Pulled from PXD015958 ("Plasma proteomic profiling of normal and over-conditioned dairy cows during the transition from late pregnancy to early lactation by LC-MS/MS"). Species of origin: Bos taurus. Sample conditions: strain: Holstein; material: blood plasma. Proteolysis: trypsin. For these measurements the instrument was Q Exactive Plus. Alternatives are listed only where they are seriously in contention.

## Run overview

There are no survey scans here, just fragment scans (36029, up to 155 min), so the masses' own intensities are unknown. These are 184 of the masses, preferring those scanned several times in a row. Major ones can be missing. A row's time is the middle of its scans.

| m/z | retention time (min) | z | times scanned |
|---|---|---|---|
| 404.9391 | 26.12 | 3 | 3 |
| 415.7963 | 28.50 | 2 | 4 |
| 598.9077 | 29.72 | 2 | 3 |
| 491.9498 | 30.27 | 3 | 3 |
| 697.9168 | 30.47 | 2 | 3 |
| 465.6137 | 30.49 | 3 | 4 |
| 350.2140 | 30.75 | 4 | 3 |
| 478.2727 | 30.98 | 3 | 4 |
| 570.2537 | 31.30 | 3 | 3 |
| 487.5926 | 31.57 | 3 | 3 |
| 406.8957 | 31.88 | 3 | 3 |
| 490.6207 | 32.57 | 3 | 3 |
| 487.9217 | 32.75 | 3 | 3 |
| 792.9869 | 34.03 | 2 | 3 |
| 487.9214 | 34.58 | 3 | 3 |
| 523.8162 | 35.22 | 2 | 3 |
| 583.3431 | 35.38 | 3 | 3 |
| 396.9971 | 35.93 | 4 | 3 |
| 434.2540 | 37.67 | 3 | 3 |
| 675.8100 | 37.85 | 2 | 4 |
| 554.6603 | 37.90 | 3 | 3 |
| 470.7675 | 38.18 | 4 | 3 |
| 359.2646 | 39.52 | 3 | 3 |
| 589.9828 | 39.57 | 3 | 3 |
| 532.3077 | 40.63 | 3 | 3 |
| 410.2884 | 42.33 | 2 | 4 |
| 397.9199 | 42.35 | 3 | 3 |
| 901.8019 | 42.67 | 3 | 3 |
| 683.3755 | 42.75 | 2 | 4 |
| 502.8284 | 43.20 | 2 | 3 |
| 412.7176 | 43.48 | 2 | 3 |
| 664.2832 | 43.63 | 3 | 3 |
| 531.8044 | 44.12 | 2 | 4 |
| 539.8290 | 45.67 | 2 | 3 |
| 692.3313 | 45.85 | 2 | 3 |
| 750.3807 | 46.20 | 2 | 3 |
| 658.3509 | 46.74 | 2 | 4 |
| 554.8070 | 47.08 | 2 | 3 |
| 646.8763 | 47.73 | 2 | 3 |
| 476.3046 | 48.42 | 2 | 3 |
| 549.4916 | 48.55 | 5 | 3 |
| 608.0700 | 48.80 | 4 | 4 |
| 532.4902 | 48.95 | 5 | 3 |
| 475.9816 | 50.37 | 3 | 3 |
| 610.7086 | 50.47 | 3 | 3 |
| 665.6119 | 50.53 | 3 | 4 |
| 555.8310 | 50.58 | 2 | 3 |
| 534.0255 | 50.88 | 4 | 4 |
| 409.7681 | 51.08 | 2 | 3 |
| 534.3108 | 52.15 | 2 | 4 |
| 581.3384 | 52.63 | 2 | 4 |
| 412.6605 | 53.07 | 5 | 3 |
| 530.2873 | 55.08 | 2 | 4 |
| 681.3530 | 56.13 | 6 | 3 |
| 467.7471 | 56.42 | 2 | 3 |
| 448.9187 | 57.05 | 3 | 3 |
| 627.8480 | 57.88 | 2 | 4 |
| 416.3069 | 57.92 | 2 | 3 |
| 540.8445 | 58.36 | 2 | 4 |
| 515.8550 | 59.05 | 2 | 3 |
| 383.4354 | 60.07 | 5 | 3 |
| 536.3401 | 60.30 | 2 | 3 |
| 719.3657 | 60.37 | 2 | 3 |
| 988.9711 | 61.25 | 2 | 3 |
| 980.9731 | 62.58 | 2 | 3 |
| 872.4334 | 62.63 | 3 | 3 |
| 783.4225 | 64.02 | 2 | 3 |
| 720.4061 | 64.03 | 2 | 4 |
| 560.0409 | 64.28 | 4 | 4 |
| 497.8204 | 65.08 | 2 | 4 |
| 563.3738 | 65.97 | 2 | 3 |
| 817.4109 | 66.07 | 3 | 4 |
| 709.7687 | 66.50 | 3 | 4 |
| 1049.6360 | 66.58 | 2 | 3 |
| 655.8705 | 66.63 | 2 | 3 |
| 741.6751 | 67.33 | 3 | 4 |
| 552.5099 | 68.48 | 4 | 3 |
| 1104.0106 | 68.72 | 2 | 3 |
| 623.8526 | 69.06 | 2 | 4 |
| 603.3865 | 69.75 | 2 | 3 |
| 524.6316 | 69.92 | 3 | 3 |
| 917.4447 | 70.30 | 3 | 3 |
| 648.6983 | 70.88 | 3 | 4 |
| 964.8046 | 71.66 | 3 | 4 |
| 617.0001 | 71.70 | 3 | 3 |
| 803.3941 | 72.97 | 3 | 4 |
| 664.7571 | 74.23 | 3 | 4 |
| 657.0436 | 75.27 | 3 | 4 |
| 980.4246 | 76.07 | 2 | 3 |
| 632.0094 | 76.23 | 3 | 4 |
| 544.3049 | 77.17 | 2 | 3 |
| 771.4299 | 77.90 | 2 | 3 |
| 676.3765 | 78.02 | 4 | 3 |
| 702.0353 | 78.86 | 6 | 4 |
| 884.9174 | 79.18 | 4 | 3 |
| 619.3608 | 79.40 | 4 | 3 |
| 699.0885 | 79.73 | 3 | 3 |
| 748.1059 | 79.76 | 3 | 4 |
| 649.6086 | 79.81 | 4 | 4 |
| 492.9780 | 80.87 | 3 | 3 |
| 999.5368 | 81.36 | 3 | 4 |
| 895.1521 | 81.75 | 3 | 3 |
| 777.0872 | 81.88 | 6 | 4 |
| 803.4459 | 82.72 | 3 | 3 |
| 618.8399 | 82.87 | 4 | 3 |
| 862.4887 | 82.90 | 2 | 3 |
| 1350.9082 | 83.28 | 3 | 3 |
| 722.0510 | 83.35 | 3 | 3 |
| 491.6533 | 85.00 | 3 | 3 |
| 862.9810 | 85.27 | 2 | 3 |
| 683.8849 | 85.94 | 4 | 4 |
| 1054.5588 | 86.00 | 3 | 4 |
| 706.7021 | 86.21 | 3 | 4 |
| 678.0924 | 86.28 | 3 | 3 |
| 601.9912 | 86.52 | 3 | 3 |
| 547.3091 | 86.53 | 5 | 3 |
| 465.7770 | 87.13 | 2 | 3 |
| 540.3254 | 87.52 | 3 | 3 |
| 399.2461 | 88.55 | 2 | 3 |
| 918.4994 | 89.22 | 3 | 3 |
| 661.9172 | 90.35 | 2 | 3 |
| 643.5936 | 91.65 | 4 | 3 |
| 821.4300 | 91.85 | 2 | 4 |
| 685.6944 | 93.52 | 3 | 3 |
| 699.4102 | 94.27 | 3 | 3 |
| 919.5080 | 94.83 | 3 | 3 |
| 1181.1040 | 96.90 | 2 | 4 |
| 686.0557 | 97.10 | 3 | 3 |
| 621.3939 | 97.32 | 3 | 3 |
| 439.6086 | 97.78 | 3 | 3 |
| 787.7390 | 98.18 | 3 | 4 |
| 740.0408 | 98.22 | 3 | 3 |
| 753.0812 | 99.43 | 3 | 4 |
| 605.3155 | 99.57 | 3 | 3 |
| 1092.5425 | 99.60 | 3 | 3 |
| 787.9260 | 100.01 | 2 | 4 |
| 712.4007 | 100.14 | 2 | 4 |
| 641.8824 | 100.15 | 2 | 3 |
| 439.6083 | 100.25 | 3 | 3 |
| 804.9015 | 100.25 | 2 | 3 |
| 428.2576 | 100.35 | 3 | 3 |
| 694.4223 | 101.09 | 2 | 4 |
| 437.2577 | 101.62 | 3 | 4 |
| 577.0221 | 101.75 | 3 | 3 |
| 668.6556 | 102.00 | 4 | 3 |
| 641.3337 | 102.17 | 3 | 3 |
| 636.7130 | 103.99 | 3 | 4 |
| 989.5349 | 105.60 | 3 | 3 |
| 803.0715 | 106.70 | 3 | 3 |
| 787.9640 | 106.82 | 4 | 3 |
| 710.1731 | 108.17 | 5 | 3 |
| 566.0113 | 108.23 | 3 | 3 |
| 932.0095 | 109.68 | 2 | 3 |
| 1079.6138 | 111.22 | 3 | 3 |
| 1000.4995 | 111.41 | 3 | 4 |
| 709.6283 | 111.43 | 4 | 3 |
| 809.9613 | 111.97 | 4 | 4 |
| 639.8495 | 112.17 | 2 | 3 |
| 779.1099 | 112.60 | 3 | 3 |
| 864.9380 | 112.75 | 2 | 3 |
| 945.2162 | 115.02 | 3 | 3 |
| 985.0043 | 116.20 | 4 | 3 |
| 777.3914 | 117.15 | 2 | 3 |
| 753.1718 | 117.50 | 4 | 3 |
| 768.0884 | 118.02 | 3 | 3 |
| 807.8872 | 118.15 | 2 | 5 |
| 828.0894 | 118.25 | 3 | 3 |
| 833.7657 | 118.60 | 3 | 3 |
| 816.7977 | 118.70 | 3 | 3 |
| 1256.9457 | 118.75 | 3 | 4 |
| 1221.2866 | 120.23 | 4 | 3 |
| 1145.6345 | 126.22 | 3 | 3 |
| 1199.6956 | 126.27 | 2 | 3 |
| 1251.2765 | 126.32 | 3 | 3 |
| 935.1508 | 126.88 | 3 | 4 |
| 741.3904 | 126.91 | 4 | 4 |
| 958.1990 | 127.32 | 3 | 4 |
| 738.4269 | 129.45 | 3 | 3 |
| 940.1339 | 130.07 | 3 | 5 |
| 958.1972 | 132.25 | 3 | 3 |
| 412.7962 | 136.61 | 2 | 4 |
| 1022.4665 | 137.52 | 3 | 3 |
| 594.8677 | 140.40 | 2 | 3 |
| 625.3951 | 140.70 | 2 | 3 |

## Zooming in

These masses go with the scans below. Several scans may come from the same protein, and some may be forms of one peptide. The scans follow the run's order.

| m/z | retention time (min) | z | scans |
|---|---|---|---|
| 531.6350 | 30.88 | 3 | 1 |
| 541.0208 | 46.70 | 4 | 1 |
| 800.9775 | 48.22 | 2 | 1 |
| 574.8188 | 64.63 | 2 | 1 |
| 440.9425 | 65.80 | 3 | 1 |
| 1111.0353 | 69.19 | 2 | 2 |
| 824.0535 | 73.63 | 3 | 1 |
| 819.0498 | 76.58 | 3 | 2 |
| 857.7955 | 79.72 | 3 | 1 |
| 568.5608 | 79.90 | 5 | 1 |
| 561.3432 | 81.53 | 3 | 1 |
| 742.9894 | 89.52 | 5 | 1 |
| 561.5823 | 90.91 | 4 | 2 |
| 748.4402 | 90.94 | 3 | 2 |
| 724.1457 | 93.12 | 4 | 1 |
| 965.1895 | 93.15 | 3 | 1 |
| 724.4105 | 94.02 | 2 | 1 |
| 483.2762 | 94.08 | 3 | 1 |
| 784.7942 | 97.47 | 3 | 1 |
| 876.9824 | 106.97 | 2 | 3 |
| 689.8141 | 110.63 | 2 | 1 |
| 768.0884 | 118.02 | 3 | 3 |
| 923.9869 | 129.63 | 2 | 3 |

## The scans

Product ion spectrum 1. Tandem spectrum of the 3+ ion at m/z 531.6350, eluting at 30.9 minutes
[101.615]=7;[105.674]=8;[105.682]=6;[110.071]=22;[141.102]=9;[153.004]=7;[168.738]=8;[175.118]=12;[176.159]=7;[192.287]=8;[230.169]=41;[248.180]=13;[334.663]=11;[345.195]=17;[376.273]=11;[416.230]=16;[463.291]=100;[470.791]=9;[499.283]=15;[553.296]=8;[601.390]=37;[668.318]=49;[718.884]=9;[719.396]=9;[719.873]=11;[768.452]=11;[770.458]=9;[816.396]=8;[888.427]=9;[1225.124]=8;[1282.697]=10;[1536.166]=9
Candidates, best first:
#1 (+229.16)-DAHDPARPGAK(+229.16) (confidence 99%)
Source protein: Alpha-2-macroglobulin (A2M, Q7SIH1)
Matched peaks: imm(H) 110.07; intact tag 230.17; b4^2 334.66; b1 345.20; y1 376.27; b2 416.23; y7^2 463.29; b3 553.30; y4 601.39; b4 668.32

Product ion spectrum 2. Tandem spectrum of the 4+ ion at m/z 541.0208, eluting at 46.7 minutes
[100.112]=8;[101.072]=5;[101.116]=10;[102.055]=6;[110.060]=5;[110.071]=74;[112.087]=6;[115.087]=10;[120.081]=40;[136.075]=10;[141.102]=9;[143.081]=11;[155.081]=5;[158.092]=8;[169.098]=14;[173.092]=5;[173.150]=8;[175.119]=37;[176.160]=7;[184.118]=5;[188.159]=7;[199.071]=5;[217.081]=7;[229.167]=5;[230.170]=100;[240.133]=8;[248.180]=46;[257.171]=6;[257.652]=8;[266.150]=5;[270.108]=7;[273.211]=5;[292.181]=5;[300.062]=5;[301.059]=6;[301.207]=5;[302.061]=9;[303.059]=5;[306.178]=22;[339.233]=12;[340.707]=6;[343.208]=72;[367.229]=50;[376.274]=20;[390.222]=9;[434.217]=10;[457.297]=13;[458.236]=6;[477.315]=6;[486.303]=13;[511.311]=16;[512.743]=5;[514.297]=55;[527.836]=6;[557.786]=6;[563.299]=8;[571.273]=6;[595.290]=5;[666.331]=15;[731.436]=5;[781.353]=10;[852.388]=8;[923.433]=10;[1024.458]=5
Candidates, best first:
#1 (+229.16)-HFPPAAATDTAADAHDPAR (confidence 99%)
Source protein: Alpha-2-macroglobulin (A2M, Q7SIH1)
Matched peaks: imm(H) 110.07; imm(R-17) 112.09; int AA-28 115.09; imm(F) 120.08; int PA-28 141.10; int AA 143.08; int AT-18 155.08; y1-17 158.09; int PA 169.10; int AT 173.09; y1 175.12; b1^2 184.12; int TD-18 199.07; int TD 217.08; intact tag 230.17; int PAA 240.13; b2^2 257.65; int PPA 266.15; b3^2 306.18; a1 339.23; y3 343.21; b1 367.23; b5^2 390.22; y4 458.24; a2 486.30; y10^2 512.74; b2 514.30; y5 595.29; y6 666.33; y7 781.35; y8 852.39; y9 923.43

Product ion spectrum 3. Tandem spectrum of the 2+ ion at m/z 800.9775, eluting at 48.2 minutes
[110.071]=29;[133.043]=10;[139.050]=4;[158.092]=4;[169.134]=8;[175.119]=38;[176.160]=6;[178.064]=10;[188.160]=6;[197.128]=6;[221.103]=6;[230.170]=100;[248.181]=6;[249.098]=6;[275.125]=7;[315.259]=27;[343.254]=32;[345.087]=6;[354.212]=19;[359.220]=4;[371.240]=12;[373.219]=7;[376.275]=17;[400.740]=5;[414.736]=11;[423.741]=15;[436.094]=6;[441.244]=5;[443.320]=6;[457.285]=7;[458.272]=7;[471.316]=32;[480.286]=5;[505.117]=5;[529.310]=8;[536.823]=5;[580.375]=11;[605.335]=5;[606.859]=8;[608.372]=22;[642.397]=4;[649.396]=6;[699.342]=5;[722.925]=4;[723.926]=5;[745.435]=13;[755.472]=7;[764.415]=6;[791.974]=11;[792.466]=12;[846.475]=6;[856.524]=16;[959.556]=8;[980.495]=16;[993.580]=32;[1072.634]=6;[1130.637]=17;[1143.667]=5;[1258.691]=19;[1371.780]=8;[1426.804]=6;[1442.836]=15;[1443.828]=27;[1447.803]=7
Candidates, best first:
#1 (+229.16)-IQHHTLLASPVR (confidence 99%)
Source protein: Alpha-2-macroglobulin (A2M, Q7SIH1)
Matched peaks: imm(H) 110.07; y1-17 158.09; int PV-28 169.13; y1 175.12; int PV 197.13; intact tag 230.17; int HH 275.13; a1 315.26; b1 343.25; y3-17 354.21; y3 371.24; y4-17 441.24; a2 443.32; y4 458.27; b2 471.32; b6^2 480.29; y5 529.31; b7^2 536.82; a3 580.38; b9-18^2 606.86; b3 608.37; y6 642.40; b4 745.44; y7 755.47; p-18^2 791.97; p-17^2 792.47; b5 846.48; y8 856.52; b6 959.56; y9 993.58; b7 1072.63; y10 1130.64; b8 1143.67; y11 1258.69

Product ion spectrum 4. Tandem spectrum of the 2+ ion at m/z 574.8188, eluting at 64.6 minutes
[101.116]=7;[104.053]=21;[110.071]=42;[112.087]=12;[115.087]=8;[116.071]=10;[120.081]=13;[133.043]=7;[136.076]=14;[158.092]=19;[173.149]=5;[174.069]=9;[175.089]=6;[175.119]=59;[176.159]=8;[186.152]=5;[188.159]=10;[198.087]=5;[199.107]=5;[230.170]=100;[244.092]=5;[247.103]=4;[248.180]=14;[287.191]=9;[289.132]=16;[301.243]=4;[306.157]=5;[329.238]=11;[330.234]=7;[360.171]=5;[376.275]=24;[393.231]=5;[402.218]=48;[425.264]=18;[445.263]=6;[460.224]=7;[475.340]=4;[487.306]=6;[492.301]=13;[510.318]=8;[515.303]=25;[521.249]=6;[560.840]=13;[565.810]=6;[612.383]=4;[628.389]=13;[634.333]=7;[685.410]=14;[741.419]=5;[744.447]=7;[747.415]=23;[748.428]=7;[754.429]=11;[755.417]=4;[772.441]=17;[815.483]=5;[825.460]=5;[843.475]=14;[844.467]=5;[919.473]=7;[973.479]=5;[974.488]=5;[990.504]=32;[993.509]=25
Candidates, best first:
#1 (+229.16)-GDILGSAMR (confidence 99%)
Source protein: Alpha-2-macroglobulin (A2M, Q7SIH1)
Matched peaks: imm(M) 104.05; imm(R-17) 112.09; y1-17 158.09; y1 175.12; intact tag 230.17; b1 287.19; y2-17 289.13; y2 306.16; y3-17 360.17; b2 402.22; a3 487.31; b3 515.30; y5 521.25; p-18^2 565.81; b4 628.39; y6 634.33; b5 685.41; a6 744.45; y7 747.42; b6-18 754.43; b6 772.44; a7 815.48; b7-18 825.46; b7 843.48

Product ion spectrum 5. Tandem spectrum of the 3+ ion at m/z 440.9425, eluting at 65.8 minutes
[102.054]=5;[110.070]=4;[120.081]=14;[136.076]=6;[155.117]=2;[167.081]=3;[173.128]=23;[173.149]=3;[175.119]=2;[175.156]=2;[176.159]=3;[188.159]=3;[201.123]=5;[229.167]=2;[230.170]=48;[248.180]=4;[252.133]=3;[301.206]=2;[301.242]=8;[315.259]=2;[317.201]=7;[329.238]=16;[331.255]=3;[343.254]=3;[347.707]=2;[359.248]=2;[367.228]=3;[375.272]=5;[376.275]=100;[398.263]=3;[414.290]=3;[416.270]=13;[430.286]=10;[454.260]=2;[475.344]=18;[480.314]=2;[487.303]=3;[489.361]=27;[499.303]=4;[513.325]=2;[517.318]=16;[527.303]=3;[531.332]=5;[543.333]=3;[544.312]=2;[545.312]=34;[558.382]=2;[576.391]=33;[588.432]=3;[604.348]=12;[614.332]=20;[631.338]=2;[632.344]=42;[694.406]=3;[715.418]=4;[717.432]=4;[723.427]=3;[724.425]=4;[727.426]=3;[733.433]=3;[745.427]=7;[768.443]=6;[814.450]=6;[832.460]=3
Candidates, best first:
#1 (+229.16)-VSESLSLK(+229.16) (confidence 99%)
Source protein: Alpha-2-macroglobulin (A2M, Q7SIH1)
Matched peaks: imm(E) 102.05; int SL-28 173.13; int SL 201.12; intact tag 230.17; a1 301.24; b1 329.24; y1-17 359.25; y1 376.28; b2-18 398.26; b2 416.27; y2 489.36; a3 517.32; b3-18 527.30; b3 545.31; y3-18 558.38; y3 576.39; a4 604.35; b4-18 614.33; b4 632.34; a5 717.43; b5 745.43; b6-18 814.45; b6 832.46

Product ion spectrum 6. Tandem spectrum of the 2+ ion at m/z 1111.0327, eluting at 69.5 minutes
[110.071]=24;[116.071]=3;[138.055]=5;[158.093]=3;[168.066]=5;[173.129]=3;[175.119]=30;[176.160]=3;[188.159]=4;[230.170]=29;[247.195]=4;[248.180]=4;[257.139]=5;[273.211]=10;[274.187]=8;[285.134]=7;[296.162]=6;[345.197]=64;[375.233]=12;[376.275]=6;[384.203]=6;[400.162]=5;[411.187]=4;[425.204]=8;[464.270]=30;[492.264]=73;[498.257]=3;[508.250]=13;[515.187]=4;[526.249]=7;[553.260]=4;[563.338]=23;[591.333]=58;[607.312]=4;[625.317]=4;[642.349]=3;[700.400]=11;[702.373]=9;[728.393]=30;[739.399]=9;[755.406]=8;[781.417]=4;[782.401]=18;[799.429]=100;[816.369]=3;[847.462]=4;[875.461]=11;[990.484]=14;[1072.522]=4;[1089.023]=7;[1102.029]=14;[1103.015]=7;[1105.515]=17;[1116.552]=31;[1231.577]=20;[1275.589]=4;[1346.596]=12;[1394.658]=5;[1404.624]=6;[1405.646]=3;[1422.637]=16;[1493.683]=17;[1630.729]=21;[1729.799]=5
Candidates, best first:
#1 (+229.16)-DFVHFDDTSEPPTETVR (confidence 99%)
Source protein: Alpha-2-macroglobulin (A2M, Q7SIH1)
Matched peaks: imm(H) 110.07; y1-17 158.09; y1 175.12; intact tag 230.17; int HF-28 257.14; y2 274.19; int HF 285.13; int PPT 296.16; b1 345.20; y3 375.23; int FVH 384.20; int HFD 400.16; int SEPP 411.19; int EPPT 425.20; a2 464.27; b2 492.26; y9^2 508.25; int HFDD 515.19; int PPTET 526.25; a3 563.34; b3 591.33; int PPTETV 625.32; a4 700.40; y6 702.37; b4 728.39; y7-18 781.42; y7-17 782.40; y7 799.43; a5 847.46; b5 875.46; b6 990.48; p-18^2 1102.03; b7 1105.52; y10 1116.55; y11 1231.58; b9-18 1275.59; y12 1346.60; b10-18 1404.62; b10 1422.64; y13 1493.68; y14 1630.73; y15 1729.80

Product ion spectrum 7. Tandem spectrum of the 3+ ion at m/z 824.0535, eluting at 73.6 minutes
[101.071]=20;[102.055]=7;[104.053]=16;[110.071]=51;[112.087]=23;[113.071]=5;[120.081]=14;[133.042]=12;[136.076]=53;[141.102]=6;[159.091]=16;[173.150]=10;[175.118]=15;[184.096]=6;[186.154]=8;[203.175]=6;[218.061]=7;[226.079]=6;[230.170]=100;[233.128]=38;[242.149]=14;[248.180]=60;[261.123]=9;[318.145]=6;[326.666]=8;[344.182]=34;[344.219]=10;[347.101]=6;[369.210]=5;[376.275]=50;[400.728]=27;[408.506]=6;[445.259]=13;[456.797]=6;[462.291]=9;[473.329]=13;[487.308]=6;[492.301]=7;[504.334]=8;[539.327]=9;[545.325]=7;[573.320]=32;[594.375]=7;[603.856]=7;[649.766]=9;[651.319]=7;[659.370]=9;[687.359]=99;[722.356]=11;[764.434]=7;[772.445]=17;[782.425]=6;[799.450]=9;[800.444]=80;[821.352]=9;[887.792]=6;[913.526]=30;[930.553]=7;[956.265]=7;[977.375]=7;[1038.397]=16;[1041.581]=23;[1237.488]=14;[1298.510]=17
Candidates, best first:
#1 (+229.16)-NTQNLLQMPYGC(+57.02)GEQNM(+15.99)AR (confidence 99%)
Source protein: Alpha-2-macroglobulin (A2M, Q7SIH1)
Matched peaks: imm(Q) 101.07; imm(E) 102.06; imm(M) 104.05; imm(R-17) 112.09; imm(C(cam)) 133.04; imm(Y) 136.08; y1 175.12; intact tag 230.17; y5^2 318.15; b1 344.22; int C(+57.02)GE 347.10; b2 445.26; a3 545.33; b3 573.32; y11^2 649.77; b4 687.36; a5 772.45; b5-18 782.43; b5 800.44; y7 821.35; b6 913.53; y9 1038.40; b7 1041.58; y11 1298.51

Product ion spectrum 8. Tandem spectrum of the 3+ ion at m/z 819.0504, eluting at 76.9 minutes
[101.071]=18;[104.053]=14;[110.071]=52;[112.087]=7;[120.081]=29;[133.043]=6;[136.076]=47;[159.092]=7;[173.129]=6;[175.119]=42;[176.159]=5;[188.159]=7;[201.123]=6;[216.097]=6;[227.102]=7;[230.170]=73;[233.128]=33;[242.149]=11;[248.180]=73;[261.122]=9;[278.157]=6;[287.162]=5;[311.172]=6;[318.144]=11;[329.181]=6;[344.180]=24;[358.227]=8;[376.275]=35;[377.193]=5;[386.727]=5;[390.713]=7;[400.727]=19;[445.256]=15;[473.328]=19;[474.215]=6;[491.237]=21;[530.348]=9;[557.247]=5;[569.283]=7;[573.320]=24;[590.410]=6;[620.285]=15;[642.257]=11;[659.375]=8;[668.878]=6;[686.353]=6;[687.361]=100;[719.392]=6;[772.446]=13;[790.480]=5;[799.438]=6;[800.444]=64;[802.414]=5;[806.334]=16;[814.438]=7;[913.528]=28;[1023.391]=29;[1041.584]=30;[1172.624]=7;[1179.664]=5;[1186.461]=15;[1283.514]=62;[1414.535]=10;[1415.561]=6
Against scan 7, this peptide measures about 15.01 Da lighter. The peaks in common include scan 7's b2, b3, b4, b5, b6, b7 and y1. Shifted by that mass, divided by the ion's charge: scan 7's y7 to 806.33, y9 to 1023.39, y11 to 1283.51, y11^2 to 642.26.
Candidates, best first:
#1 (+229.16)-NTQNLLQMPYGC(+57.02)GEQ(+0.98)NMAR (confidence 95%)
Source protein: Alpha-2-macroglobulin (A2M, Q7SIH1)
Matched peaks: imm(Q) 101.07; imm(M) 104.05; imm(R-17) 112.09; imm(C(cam)) 133.04; imm(Y) 136.08; y1 175.12; intact tag 230.17; int PY-28 233.13; int LQ 242.15; int PY 261.12; int PYG 318.14; y3 377.19; b2 445.26; y4-17 474.22; y4 491.24; b3 573.32; y5 620.29; y11^2 642.26; b4 687.36; a5 772.45; b5 800.44; y7 806.33; b6 913.53; y9 1023.39; b7 1041.58; b8 1172.62; y10 1186.46; y11 1283.51; y12 1414.54

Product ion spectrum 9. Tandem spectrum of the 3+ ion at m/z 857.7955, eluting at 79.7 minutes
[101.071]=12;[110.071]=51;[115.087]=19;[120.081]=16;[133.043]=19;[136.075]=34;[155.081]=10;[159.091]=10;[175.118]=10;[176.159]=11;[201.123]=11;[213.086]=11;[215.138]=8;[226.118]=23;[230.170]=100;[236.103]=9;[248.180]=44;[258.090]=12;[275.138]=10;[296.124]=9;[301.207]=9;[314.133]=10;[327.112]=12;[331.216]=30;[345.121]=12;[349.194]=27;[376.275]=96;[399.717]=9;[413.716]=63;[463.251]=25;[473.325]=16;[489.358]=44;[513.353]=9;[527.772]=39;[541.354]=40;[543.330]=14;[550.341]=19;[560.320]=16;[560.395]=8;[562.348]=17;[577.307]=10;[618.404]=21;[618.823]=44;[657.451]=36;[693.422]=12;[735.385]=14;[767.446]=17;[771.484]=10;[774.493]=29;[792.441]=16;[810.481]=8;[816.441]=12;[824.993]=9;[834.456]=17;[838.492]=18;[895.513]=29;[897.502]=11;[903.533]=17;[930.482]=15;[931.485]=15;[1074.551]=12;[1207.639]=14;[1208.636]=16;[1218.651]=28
Candidates, best first:
#1 (+229.16)-SSGVHEVEVTVPDTITEWK(+229.16) (confidence 99%)
Source protein: Alpha-2-macroglobulin (A2M, Q7SIH1)
Matched peaks: imm(H) 110.07; imm(W) 159.09; intact tag 230.17; int PDT-18 296.12; int PDT 314.13; b5^2 349.19; y1 376.28; b6^2 413.72; b7^2 463.25; b8^2 527.77; b4 560.32; y2 562.35; b9^2 577.31; b10-18^2 618.82; y4 792.44; y8 1218.65

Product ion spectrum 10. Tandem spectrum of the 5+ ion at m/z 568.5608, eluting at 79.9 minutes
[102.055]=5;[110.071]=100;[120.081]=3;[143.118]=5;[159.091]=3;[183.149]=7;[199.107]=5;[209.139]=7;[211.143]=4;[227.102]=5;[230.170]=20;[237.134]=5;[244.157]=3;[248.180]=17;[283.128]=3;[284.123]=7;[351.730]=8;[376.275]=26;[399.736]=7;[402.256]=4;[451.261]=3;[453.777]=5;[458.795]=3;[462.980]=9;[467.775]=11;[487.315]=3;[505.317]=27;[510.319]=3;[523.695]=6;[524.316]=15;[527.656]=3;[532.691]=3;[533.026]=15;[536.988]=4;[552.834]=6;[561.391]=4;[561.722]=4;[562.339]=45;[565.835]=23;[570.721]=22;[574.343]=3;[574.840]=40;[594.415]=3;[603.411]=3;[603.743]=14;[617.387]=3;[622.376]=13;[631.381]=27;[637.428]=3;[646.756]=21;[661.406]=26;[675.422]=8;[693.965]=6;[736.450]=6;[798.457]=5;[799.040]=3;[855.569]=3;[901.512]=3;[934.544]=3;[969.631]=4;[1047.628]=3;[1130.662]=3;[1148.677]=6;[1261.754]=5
Candidates, best first:
#1 (+229.16)-K(+229.16)DTIIK(+229.16)PLLVEPEGLEK(+229.16) (confidence 98%)
Source protein: Alpha-2-macroglobulin (A2M, Q7SIH1)
Matched peaks: imm(E) 102.06; intact tag 230.17; y2-18^2 244.16; int PEG 284.12; b2^2 351.73; y1 376.28; b3^2 402.26; y6^2 451.26; b4^2 458.80; b6^3 462.98; y2 505.32; b8^3 533.03; b9^3 570.72; b10^3 603.74; b11^3 646.76; y4 675.42; b6^2 693.97; b8^2 799.04; b9^2 855.57; y6 901.51; b11^2 969.63

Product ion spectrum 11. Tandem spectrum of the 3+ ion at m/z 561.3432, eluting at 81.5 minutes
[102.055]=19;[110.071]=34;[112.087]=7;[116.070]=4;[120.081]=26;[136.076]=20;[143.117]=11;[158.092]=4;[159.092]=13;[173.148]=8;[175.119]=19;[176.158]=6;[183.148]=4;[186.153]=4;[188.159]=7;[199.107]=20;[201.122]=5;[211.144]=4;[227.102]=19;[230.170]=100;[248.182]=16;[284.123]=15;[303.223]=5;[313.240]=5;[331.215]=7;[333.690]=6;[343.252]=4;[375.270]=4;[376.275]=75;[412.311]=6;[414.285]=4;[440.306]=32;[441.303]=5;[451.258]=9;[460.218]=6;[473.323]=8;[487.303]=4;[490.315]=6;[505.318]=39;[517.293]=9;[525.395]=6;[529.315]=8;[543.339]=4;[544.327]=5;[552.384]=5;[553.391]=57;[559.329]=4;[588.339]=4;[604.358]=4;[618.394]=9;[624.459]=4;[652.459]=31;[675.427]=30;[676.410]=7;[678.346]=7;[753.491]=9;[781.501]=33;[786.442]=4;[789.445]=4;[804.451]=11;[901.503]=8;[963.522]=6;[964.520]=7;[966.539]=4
Relative to scan 10, the neutral mass is about 1156.76 Da lighter. Shared peaks include scan 10's y1, y2, y4 and y6^2.
Candidates, best first:
#1 (+229.16)-PLLVEPEGLEK(+229.16) (confidence 99%)
Source protein: Alpha-2-macroglobulin (A2M, Q7SIH1)
Matched peaks: imm(E) 102.06; int EP-28 199.11; int EP 227.10; intact tag 230.17; int PEG 284.12; y1 376.28; a2 412.31; b2 440.31; y6^2 451.26; y2-18 487.30; y2 505.32; a3 525.40; b3 553.39; y3 618.39; a4 624.46; b4 652.46; y4 675.43; b5 781.50

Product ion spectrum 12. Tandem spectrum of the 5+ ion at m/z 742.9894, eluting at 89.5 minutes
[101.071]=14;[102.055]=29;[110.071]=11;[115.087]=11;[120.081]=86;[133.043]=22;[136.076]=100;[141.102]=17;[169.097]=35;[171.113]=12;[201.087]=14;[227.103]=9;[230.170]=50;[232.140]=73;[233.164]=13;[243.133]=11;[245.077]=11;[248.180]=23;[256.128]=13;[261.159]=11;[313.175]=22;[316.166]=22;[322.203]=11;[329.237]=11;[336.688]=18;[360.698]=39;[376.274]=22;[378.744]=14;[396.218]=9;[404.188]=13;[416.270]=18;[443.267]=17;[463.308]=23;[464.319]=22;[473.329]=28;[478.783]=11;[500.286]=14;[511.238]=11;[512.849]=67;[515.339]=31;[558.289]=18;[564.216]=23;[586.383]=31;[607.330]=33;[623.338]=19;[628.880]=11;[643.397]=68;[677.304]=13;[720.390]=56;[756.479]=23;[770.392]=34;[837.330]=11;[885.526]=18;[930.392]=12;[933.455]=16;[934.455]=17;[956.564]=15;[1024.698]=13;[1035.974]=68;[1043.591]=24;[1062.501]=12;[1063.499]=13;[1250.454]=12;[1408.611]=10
Candidates, best first:
#1 (+229.16)-VSVQLEASPAFLAVPEK(+229.16)EQETYC(+57.02)IC(+57.02)GNGR (confidence 90%)
Source protein: Alpha-2-macroglobulin (A2M, Q7SIH1)
Matched peaks: imm(Q) 101.07; imm(E) 102.06; imm(F) 120.08; imm(C(cam)) 133.04; imm(Y) 136.08; intact tag 230.17; y2 232.14; int ASP 256.13; int PAF 316.17; b1 329.24; b2 416.27; int PAFLA 500.29; b3 515.34; b4 643.40; b5 756.48; b6 885.53; b7 956.56; b8 1043.59
Likely also present: (+229.16)-VYDYYETDEFAVAEYSAPC(+57.02)SK(+229.16)/4 at m/z 742.10, with y1 376.27; y2 463.31; b3 607.33; y3 623.34; y4 720.39; b4 770.39; b5 933.46; b6 1062.50

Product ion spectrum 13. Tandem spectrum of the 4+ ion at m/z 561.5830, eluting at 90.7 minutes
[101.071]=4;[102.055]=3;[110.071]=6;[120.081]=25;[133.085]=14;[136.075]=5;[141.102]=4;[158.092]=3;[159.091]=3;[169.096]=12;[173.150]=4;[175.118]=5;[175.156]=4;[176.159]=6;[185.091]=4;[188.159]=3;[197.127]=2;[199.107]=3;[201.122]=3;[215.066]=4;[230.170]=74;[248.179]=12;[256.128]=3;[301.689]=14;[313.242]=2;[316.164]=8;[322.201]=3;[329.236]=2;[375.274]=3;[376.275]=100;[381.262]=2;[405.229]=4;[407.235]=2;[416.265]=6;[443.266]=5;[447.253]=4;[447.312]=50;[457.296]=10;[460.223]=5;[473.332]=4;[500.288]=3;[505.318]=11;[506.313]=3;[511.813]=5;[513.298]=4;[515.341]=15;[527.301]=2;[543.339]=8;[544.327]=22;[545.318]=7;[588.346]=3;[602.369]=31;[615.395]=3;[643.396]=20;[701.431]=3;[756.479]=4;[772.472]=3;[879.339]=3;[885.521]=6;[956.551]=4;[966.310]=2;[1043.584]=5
Against scan 12, the neutral mass is about 1467.61 Da lighter. Shared peaks include that scan's b1, b2, b3, b4, b5, b6, b7 and b8.
Candidates, best first:
#1 (+229.16)-VSVQLEASPAFLAVPEK(+229.16) (confidence 99%)
Source protein: Alpha-2-macroglobulin (A2M, Q7SIH1)
Matched peaks: imm(Q) 101.07; imm(E) 102.06; imm(F) 120.08; int PA-28 141.10; int PA 169.10; int SP 185.09; int VP 197.13; intact tag 230.17; int ASP 256.13; y3^2 301.69; int PAF 316.16; b1 329.24; y1 376.28; b2 416.27; int PAFLA 500.29; y2 505.32; b3 515.34; y8-18^2 543.34; y3 602.37; b4 643.40; y4 701.43; b5 756.48; y5 772.47; b6 885.52; b7 956.55; b8 1043.58

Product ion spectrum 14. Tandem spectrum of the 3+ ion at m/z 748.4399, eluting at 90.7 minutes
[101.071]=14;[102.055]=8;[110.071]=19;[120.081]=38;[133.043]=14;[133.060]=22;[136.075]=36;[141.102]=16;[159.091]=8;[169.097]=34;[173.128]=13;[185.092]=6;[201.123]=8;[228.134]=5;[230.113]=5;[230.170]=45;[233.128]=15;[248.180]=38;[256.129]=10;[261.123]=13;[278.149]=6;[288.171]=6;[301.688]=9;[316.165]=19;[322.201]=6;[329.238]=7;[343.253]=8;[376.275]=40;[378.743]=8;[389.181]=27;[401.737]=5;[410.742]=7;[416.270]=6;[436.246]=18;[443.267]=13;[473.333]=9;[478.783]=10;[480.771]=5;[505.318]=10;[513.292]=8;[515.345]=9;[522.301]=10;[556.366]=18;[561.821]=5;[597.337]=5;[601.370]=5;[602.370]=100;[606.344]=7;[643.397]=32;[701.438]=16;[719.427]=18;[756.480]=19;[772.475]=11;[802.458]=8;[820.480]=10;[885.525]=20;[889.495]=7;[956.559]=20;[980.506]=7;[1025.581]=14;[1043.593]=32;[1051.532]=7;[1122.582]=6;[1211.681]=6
The same neutral mass as scan 13, in a different charge state and at about the same time. The peaks in common include that scan's b7, b8, y1, y2, y3, y3^2, y4 and y5.
Candidates, best first:
#1 (+229.16)-VSVQLEASPAFLAVPEK(+229.16) (confidence 99%)
Source protein: Alpha-2-macroglobulin (A2M, Q7SIH1)
Matched peaks: imm(Q) 101.07; imm(E) 102.06; imm(F) 120.08; intact tag 230.17; int ASP 256.13; y3^2 301.69; int PAF 316.17; b1 329.24; y1 376.28; b2 416.27; y2 505.32; y3 602.37; b4 643.40; y4 701.44; b5 756.48; y5 772.48; b6 885.53; b7 956.56; b8-18 1025.58; b8 1043.59; b10 1211.68

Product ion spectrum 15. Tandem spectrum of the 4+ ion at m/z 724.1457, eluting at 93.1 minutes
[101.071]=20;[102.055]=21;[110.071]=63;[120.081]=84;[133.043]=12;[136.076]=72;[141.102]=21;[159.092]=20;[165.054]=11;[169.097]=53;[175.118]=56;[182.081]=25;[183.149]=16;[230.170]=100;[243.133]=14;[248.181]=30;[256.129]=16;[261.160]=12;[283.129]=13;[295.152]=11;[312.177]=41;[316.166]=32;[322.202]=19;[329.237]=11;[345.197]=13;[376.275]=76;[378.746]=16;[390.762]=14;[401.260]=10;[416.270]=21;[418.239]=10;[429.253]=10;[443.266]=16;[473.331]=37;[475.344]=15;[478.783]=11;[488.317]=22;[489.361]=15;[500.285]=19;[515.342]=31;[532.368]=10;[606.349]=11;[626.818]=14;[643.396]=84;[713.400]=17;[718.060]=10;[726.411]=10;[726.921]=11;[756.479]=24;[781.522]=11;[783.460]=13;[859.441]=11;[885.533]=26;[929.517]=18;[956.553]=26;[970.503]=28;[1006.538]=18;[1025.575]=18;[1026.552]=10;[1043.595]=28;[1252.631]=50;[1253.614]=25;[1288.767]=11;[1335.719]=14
Relative to scan 13, the neutral mass is about 650.25 Da heavier. The peaks in common include that scan's b1, b2, b3, b4, b5, b6, b7 and b8. Shifted by that mass, divided by the ion's charge: that scan's y3 to 1252.63 (y8 here), y3^2 to 626.82 (y8^2 here).
Candidates, best first:
#1 (+229.16)-VSVQLEASPAFLAVPEK(+229.16)EQETY (confidence 99%)
Source protein: Alpha-2-macroglobulin (A2M, Q7SIH1)
Matched peaks: imm(Q) 101.07; imm(E) 102.06; imm(F) 120.08; imm(Y) 136.08; y1 182.08; intact tag 230.17; int ASP 256.13; y2 283.13; int PAF 316.17; b1 329.24; b2 416.27; int PAFL 429.25; int PAFLA 500.29; b3 515.34; y8^2 626.82; b4 643.40; int PEK(+229.16)E 713.40; b5 756.48; b6 885.53; b7 956.55; int PEK(+229.16)EQE 970.50; b8-18 1025.58; b8-17 1026.55; b8 1043.60; y8 1252.63

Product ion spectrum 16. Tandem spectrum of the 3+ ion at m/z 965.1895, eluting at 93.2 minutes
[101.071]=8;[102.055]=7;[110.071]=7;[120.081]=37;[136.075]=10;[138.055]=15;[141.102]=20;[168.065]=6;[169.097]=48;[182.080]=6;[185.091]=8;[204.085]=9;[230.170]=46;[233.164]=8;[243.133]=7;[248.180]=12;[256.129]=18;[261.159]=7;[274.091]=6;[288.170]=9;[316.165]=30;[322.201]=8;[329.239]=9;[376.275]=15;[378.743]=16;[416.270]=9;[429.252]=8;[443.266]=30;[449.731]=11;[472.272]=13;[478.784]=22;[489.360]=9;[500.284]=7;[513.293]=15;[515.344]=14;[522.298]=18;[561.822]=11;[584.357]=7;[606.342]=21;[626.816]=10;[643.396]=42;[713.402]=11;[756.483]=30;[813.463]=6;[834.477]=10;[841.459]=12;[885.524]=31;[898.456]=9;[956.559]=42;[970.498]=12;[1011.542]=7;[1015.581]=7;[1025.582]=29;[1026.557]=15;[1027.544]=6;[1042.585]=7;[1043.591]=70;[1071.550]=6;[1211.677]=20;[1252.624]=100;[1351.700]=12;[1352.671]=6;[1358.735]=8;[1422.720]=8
Same neutral mass as scan 15, in a different charge state and at about the same time. Shared peaks include that scan's b4, b5, b6, b7, b8, y1, y8 and y8^2.
Candidates, best first:
#1 (+229.16)-VSVQLEASPAFLAVPEK(+229.16)EQETY (confidence 99%)
Source protein: Alpha-2-macroglobulin (A2M, Q7SIH1)
Matched peaks: imm(Q) 101.07; imm(E) 102.06; imm(F) 120.08; imm(Y) 136.08; int PA-28 141.10; int PA 169.10; y1 182.08; int SP 185.09; intact tag 230.17; int FL-28 233.16; int LE 243.13; int ASP 256.13; int FL 261.16; int PAF 316.17; b1 329.24; b2 416.27; int PAFL 429.25; int PAFLA 500.28; b3 515.34; int PEK(+229.16) 584.36; y8^2 626.82; b4 643.40; int PEK(+229.16)E 713.40; b5 756.48; int PEK(+229.16)EQ 841.46; b6 885.52; b7 956.56; int PEK(+229.16)EQE 970.50; b8-18 1025.58; b8-17 1026.56; b8 1043.59; b10 1211.68; y8 1252.62; y9 1351.70; b11 1358.74; y10 1422.72

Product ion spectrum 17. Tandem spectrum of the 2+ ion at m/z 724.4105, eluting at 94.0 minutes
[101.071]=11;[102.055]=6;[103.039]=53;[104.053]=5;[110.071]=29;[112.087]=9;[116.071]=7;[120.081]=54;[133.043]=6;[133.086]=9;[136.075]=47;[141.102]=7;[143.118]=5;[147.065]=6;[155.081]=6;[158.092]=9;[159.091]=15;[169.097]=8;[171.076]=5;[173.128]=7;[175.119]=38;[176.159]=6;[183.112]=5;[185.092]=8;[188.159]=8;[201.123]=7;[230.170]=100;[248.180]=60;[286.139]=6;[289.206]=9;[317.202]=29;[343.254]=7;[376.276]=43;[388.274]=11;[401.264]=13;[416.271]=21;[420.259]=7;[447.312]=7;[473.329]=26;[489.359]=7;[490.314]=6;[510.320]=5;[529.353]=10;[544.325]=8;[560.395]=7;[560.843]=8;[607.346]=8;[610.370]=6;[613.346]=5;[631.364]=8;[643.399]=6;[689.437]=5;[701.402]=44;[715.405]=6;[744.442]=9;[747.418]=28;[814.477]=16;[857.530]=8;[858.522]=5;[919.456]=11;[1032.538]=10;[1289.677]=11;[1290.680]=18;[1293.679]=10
Compared with scan 4, this peptide measures about 299.18 Da heavier. The peaks in common include scan 4's y1 and y7. Moved by the same mass: that scan's b2 to 701.40 (b5 here), b3 to 814.48 (b6 here).
Candidates, best first:
#1 (+229.16)-SVLGDILGSAMR (confidence 99%)
Source protein: Alpha-2-macroglobulin (A2M, Q7SIH1)
Matched peaks: imm(M) 104.05; imm(R-17) 112.09; y1-17 158.09; y1 175.12; intact tag 230.17; int LGD 286.14; a1 289.21; b1 317.20; a2 388.27; b2 416.27; b3 529.35; b5 701.40; p-18^2 715.41; y7 747.42; b6 814.48; y9 919.46; y10 1032.54

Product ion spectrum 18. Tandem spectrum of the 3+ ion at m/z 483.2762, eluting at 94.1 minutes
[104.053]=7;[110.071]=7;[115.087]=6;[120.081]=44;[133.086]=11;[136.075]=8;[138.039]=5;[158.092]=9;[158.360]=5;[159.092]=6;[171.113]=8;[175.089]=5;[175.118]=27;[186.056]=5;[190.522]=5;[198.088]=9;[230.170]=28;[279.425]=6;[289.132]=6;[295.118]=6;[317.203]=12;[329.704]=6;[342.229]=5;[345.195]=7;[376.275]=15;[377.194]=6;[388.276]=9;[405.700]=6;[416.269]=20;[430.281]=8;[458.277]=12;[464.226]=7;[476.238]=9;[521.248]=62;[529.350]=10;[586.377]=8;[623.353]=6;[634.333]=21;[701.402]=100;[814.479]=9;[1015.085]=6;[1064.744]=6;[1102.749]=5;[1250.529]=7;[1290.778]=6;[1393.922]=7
The same neutral mass as scan 17, at another charge and at about the same time. Recurring here: scan 17's b1, b2, b3, b5, b6 and y1.
Candidates, best first:
#1 (+229.16)-SVLGDILGSAMR (confidence 99%)
Source protein: Alpha-2-macroglobulin (A2M, Q7SIH1)
Matched peaks: imm(M) 104.05; y1-17 158.09; int LG 171.11; y1 175.12; intact tag 230.17; y2-17 289.13; b1 317.20; y3 377.19; a2 388.28; b2 416.27; y4 464.23; y5 521.25; b3 529.35; b4 586.38; y6 634.33; b5 701.40; b6 814.48

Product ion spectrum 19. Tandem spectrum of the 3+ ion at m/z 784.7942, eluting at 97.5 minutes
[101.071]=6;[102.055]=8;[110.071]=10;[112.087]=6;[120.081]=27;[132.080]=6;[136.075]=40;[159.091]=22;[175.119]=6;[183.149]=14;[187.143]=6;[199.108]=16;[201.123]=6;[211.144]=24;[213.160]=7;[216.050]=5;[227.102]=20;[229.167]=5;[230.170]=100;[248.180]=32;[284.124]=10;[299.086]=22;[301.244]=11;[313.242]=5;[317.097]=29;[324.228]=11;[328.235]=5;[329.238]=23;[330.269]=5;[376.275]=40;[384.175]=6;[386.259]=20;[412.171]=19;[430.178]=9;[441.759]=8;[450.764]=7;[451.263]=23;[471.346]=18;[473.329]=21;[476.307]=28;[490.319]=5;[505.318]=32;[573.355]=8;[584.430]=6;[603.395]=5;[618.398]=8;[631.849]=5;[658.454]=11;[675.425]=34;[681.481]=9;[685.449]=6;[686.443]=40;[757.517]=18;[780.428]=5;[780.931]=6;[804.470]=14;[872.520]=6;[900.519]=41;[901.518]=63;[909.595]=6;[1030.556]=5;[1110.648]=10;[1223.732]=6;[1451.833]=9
Relative to scan 10, the neutral mass is about 486.41 Da lighter. Recurring here: that scan's y1, y2, y4, y6 and y6^2. Moved by the same mass, divided by the ion's charge: scan 10's b6^2 to 450.76 (b5^2 here).
Candidates, best first:
#1 (+229.16)-DTIIK(+100.02)PLLVEPEGLEK(+229.16) (confidence 90%)
Source protein: Alpha-2-macroglobulin (A2M, Q7SIH1)
Matched peaks: imm(E) 102.06; intact tag 230.17; int PEG 284.12; int PLL 324.23; y1 376.28; b5-18^2 441.76; b5^2 450.76; y6^2 451.26; y2 505.32; y3 618.40; y4 675.43; y5 804.47; b5 900.52; y6 901.52; y7 1030.56; b7 1110.65; b8 1223.73; b10 1451.83

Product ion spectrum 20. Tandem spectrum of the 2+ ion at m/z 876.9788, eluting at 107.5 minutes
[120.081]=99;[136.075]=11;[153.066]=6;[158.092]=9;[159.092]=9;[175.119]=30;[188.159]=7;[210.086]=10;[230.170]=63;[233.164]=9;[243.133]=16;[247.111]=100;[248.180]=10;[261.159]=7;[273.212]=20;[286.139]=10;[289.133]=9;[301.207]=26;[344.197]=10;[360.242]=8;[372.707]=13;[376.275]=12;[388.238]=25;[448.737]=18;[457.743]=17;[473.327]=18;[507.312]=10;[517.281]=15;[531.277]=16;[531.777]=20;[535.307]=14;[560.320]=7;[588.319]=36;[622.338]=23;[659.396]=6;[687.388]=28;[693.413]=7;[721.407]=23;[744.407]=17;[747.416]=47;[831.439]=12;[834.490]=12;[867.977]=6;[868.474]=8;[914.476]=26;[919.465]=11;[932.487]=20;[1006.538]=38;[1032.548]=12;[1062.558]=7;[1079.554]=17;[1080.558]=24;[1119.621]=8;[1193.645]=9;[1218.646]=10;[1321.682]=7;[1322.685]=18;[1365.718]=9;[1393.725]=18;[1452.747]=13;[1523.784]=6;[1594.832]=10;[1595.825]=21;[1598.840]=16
Against scan 18, this peptide measures about 305.14 Da heavier. Shared peaks include that scan's y1. Shifted by that mass: that scan's b1 to 622.34 (b4 here), b2 to 721.41 (b5 here), b3 to 834.49 (b6 here), b5 to 1006.54 (b8 here), b6 to 1119.62 (b9 here).
Candidates, best first:
#1 (+229.16)-ASFSVLGDILGSAMR (confidence 99%)
Source protein: Alpha-2-macroglobulin (A2M, Q7SIH1)
Matched peaks: imm(F) 120.08; y1-17 158.09; y1 175.12; intact tag 230.17; a1 273.21; int LGD 286.14; y2-17 289.13; b1 301.21; a2 360.24; b2 388.24; a3 507.31; b3 535.31; b4 622.34; a5 693.41; b5 721.41; y7 747.42; b6 834.49; p-18^2 867.98; p-18^2 13C 868.47; y9 919.47; b8 1006.54; y10 1032.55; b9 1119.62; y12 1218.65; y13 1365.72; y14 1452.75

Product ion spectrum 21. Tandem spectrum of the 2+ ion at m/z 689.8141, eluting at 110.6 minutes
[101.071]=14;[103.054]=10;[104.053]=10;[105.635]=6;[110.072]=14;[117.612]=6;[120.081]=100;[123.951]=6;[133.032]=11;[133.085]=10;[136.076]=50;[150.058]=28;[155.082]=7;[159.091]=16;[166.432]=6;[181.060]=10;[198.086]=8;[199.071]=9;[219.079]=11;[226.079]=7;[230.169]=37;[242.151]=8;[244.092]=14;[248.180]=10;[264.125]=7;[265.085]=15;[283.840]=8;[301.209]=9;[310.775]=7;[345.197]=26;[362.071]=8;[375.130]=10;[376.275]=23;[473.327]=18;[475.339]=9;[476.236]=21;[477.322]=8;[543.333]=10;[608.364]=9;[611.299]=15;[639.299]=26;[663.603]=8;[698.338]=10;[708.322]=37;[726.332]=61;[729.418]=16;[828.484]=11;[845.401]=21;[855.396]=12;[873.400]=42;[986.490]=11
Candidates, best first:
#1 (+229.16)-DMYSFLQDM (confidence 99%)
Source protein: Alpha-2-macroglobulin (A2M, Q7SIH1)
Matched peaks: imm(Q) 101.07; imm(M) 104.05; imm(F) 120.08; imm(Y) 136.08; y1 150.06; intact tag 230.17; int LQ 242.15; int QD 244.09; y2 265.09; b1 345.20; y3-18 375.13; b2 476.24; a3 611.30; b3 639.30; a4 698.34; b4-18 708.32; b4 726.33; a5 845.40; b5-18 855.40; b5 873.40; b6 986.49

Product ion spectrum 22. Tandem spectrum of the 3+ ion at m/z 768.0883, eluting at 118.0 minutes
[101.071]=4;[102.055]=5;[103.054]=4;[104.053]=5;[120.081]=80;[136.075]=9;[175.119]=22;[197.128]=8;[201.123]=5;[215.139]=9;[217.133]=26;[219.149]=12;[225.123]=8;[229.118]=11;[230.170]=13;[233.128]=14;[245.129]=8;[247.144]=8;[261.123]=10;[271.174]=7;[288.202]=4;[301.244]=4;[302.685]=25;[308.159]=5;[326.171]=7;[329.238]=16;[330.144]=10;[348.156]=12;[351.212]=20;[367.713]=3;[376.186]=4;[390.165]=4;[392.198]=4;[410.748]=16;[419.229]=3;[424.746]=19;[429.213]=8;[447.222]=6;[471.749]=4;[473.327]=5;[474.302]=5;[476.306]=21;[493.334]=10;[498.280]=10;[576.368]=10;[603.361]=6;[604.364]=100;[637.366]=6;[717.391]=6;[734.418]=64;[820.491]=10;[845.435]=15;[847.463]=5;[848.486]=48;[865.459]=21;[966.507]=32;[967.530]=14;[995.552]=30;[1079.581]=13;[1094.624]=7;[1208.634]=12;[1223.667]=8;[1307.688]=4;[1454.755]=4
Candidates, best first:
#1 (+229.16)-VFQPFFVELTMPYSVIR (confidence 99%)
Source protein: Alpha-2-macroglobulin (A2M, Q7SIH1)
Matched peaks: imm(Q) 101.07; imm(E) 102.06; imm(M) 104.05; imm(F) 120.08; imm(Y) 136.08; y1 175.12; int LT-18 197.13; int VE-28 201.12; int LT 215.14; int PF-28 217.13; int FV-28 219.15; int VE 229.12; intact tag 230.17; int PY-28 233.13; int PF 245.13; int FV 247.14; int PY 261.12; y2-17 271.17; y2 288.20; a1 301.24; b1 329.24; int PYS-18 330.14; int PYS 348.16; y6^2 367.71; int FVE 376.19; int PFF 392.20; int PYSV 447.22; y4 474.30; b2 476.31; a3 576.37; b3 604.36; y5 637.37; y6-17 717.39; y6 734.42; a5 820.49; b5 848.49; y7 865.46; y8 966.51; b6 995.55; y9 1079.58; b7 1094.62; y10 1208.63; b8 1223.67; y11 1307.69

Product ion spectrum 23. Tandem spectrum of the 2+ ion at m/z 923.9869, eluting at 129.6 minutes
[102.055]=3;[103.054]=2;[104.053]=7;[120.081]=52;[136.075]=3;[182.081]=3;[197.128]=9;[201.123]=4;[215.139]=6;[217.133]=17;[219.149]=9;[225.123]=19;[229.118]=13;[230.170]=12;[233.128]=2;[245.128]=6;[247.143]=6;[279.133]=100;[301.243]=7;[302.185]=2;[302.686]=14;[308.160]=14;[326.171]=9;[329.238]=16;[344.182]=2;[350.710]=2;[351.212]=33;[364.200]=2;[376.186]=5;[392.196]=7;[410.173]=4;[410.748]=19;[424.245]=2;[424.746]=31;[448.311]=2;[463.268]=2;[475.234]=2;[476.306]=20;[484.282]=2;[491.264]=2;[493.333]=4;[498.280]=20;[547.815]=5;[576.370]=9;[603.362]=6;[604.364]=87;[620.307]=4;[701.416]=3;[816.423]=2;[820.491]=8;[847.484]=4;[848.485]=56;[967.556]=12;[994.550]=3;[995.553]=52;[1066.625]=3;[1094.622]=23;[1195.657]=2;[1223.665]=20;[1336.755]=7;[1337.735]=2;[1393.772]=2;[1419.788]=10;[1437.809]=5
Compared with scan 22, the neutral mass is about 455.28 Da lighter. Recurring here: that scan's b1, b2, b3, b5, b6, b7 and b8. Moved by the same mass: scan 22's y5 to 182.08 (y1 here), y6 to 279.13 (y2 here), y7 to 410.17 (y3 here).
Candidates, best first:
#1 (+229.16)-VFQPFFVELTMPY (confidence 99%)
Source protein: Alpha-2-macroglobulin (A2M, Q7SIH1)
Matched peaks: imm(E) 102.06; imm(M) 104.05; imm(F) 120.08; imm(Y) 136.08; y1 182.08; int LT-18 197.13; int VE-28 201.12; int LT 215.14; int PF-28 217.13; int FV-28 219.15; int VE 229.12; intact tag 230.17; int PF 245.13; int FV 247.14; y2 279.13; a1 301.24; int ELT-18 326.17; b1 329.24; int ELT 344.18; int FVE 376.19; int PFF 392.20; y3 410.17; a2 448.31; b2 476.31; int PFFV 491.26; a3 576.37; b3 604.36; int PFFVE 620.31; b4 701.42; a5 820.49; b5 848.49; a6 967.56; b6 995.55; a7 1066.63; b7 1094.62; b8 1223.67; b9 1336.76; b10-18 1419.79

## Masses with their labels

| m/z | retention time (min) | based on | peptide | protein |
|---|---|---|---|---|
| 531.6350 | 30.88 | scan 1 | (+229.16)-DAHDPARPGAK(+229.16) | A2M |
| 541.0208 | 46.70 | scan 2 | (+229.16)-HFPPAAATDTAADAHDPAR | A2M |
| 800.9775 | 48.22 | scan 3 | (+229.16)-IQHHTLLASPVR | A2M |
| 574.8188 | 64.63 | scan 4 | (+229.16)-GDILGSAMR | A2M |
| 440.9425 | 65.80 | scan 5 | (+229.16)-VSESLSLK(+229.16) | A2M |
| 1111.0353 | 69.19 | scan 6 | (+229.16)-DFVHFDDTSEPPTETVR | A2M |
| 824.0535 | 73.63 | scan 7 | (+229.16)-NTQNLLQMPYGC(+57.02)GEQNM(+15.99)AR | A2M |
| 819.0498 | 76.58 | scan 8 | (+229.16)-NTQNLLQMPYGC(+57.02)GEQ(+0.98)NMAR | A2M |
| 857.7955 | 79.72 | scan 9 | (+229.16)-SSGVHEVEVTVPDTITEWK(+229.16) | A2M |
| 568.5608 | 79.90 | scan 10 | (+229.16)-K(+229.16)DTIIK(+229.16)PLLVEPEGLEK(+229.16) | A2M |
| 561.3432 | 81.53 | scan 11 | (+229.16)-PLLVEPEGLEK(+229.16) | A2M |
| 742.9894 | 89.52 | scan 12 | (+229.16)-VSVQLEASPAFLAVPEK(+229.16)EQETYC(+57.02)IC(+57.02)GNGR | A2M |
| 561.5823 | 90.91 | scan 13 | (+229.16)-VSVQLEASPAFLAVPEK(+229.16) | A2M |
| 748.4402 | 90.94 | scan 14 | (+229.16)-VSVQLEASPAFLAVPEK(+229.16) | A2M |
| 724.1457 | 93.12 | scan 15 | (+229.16)-VSVQLEASPAFLAVPEK(+229.16)EQETY | A2M |
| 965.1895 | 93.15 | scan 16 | (+229.16)-VSVQLEASPAFLAVPEK(+229.16)EQETY | A2M |
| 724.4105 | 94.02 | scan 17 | (+229.16)-SVLGDILGSAMR | A2M |
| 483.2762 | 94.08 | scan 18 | (+229.16)-SVLGDILGSAMR | A2M |
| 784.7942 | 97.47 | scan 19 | (+229.16)-DTIIK(+100.02)PLLVEPEGLEK(+229.16) | A2M |
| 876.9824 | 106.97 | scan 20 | (+229.16)-ASFSVLGDILGSAMR | A2M |
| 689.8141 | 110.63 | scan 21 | (+229.16)-DMYSFLQDM | A2M |
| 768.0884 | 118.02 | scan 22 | (+229.16)-VFQPFFVELTMPYSVIR | A2M |
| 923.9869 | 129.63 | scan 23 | (+229.16)-VFQPFFVELTMPY | A2M |

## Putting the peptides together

- Scans 1, 2, 3, 4, 5, 6, 7, 8, 9, 10, 11, 12, 13, 14, 15, 16, 17, 18, 19, 20, 21, 22 and 23: 19 peptides of Alpha-2-macroglobulin (A2M, Q7SIH1). These scans cover residues 667-675, 699-710, 718-734, 750-768, 790-806, 826-854, 897-913, 941-971 and 983-1016 of its 1510 residues.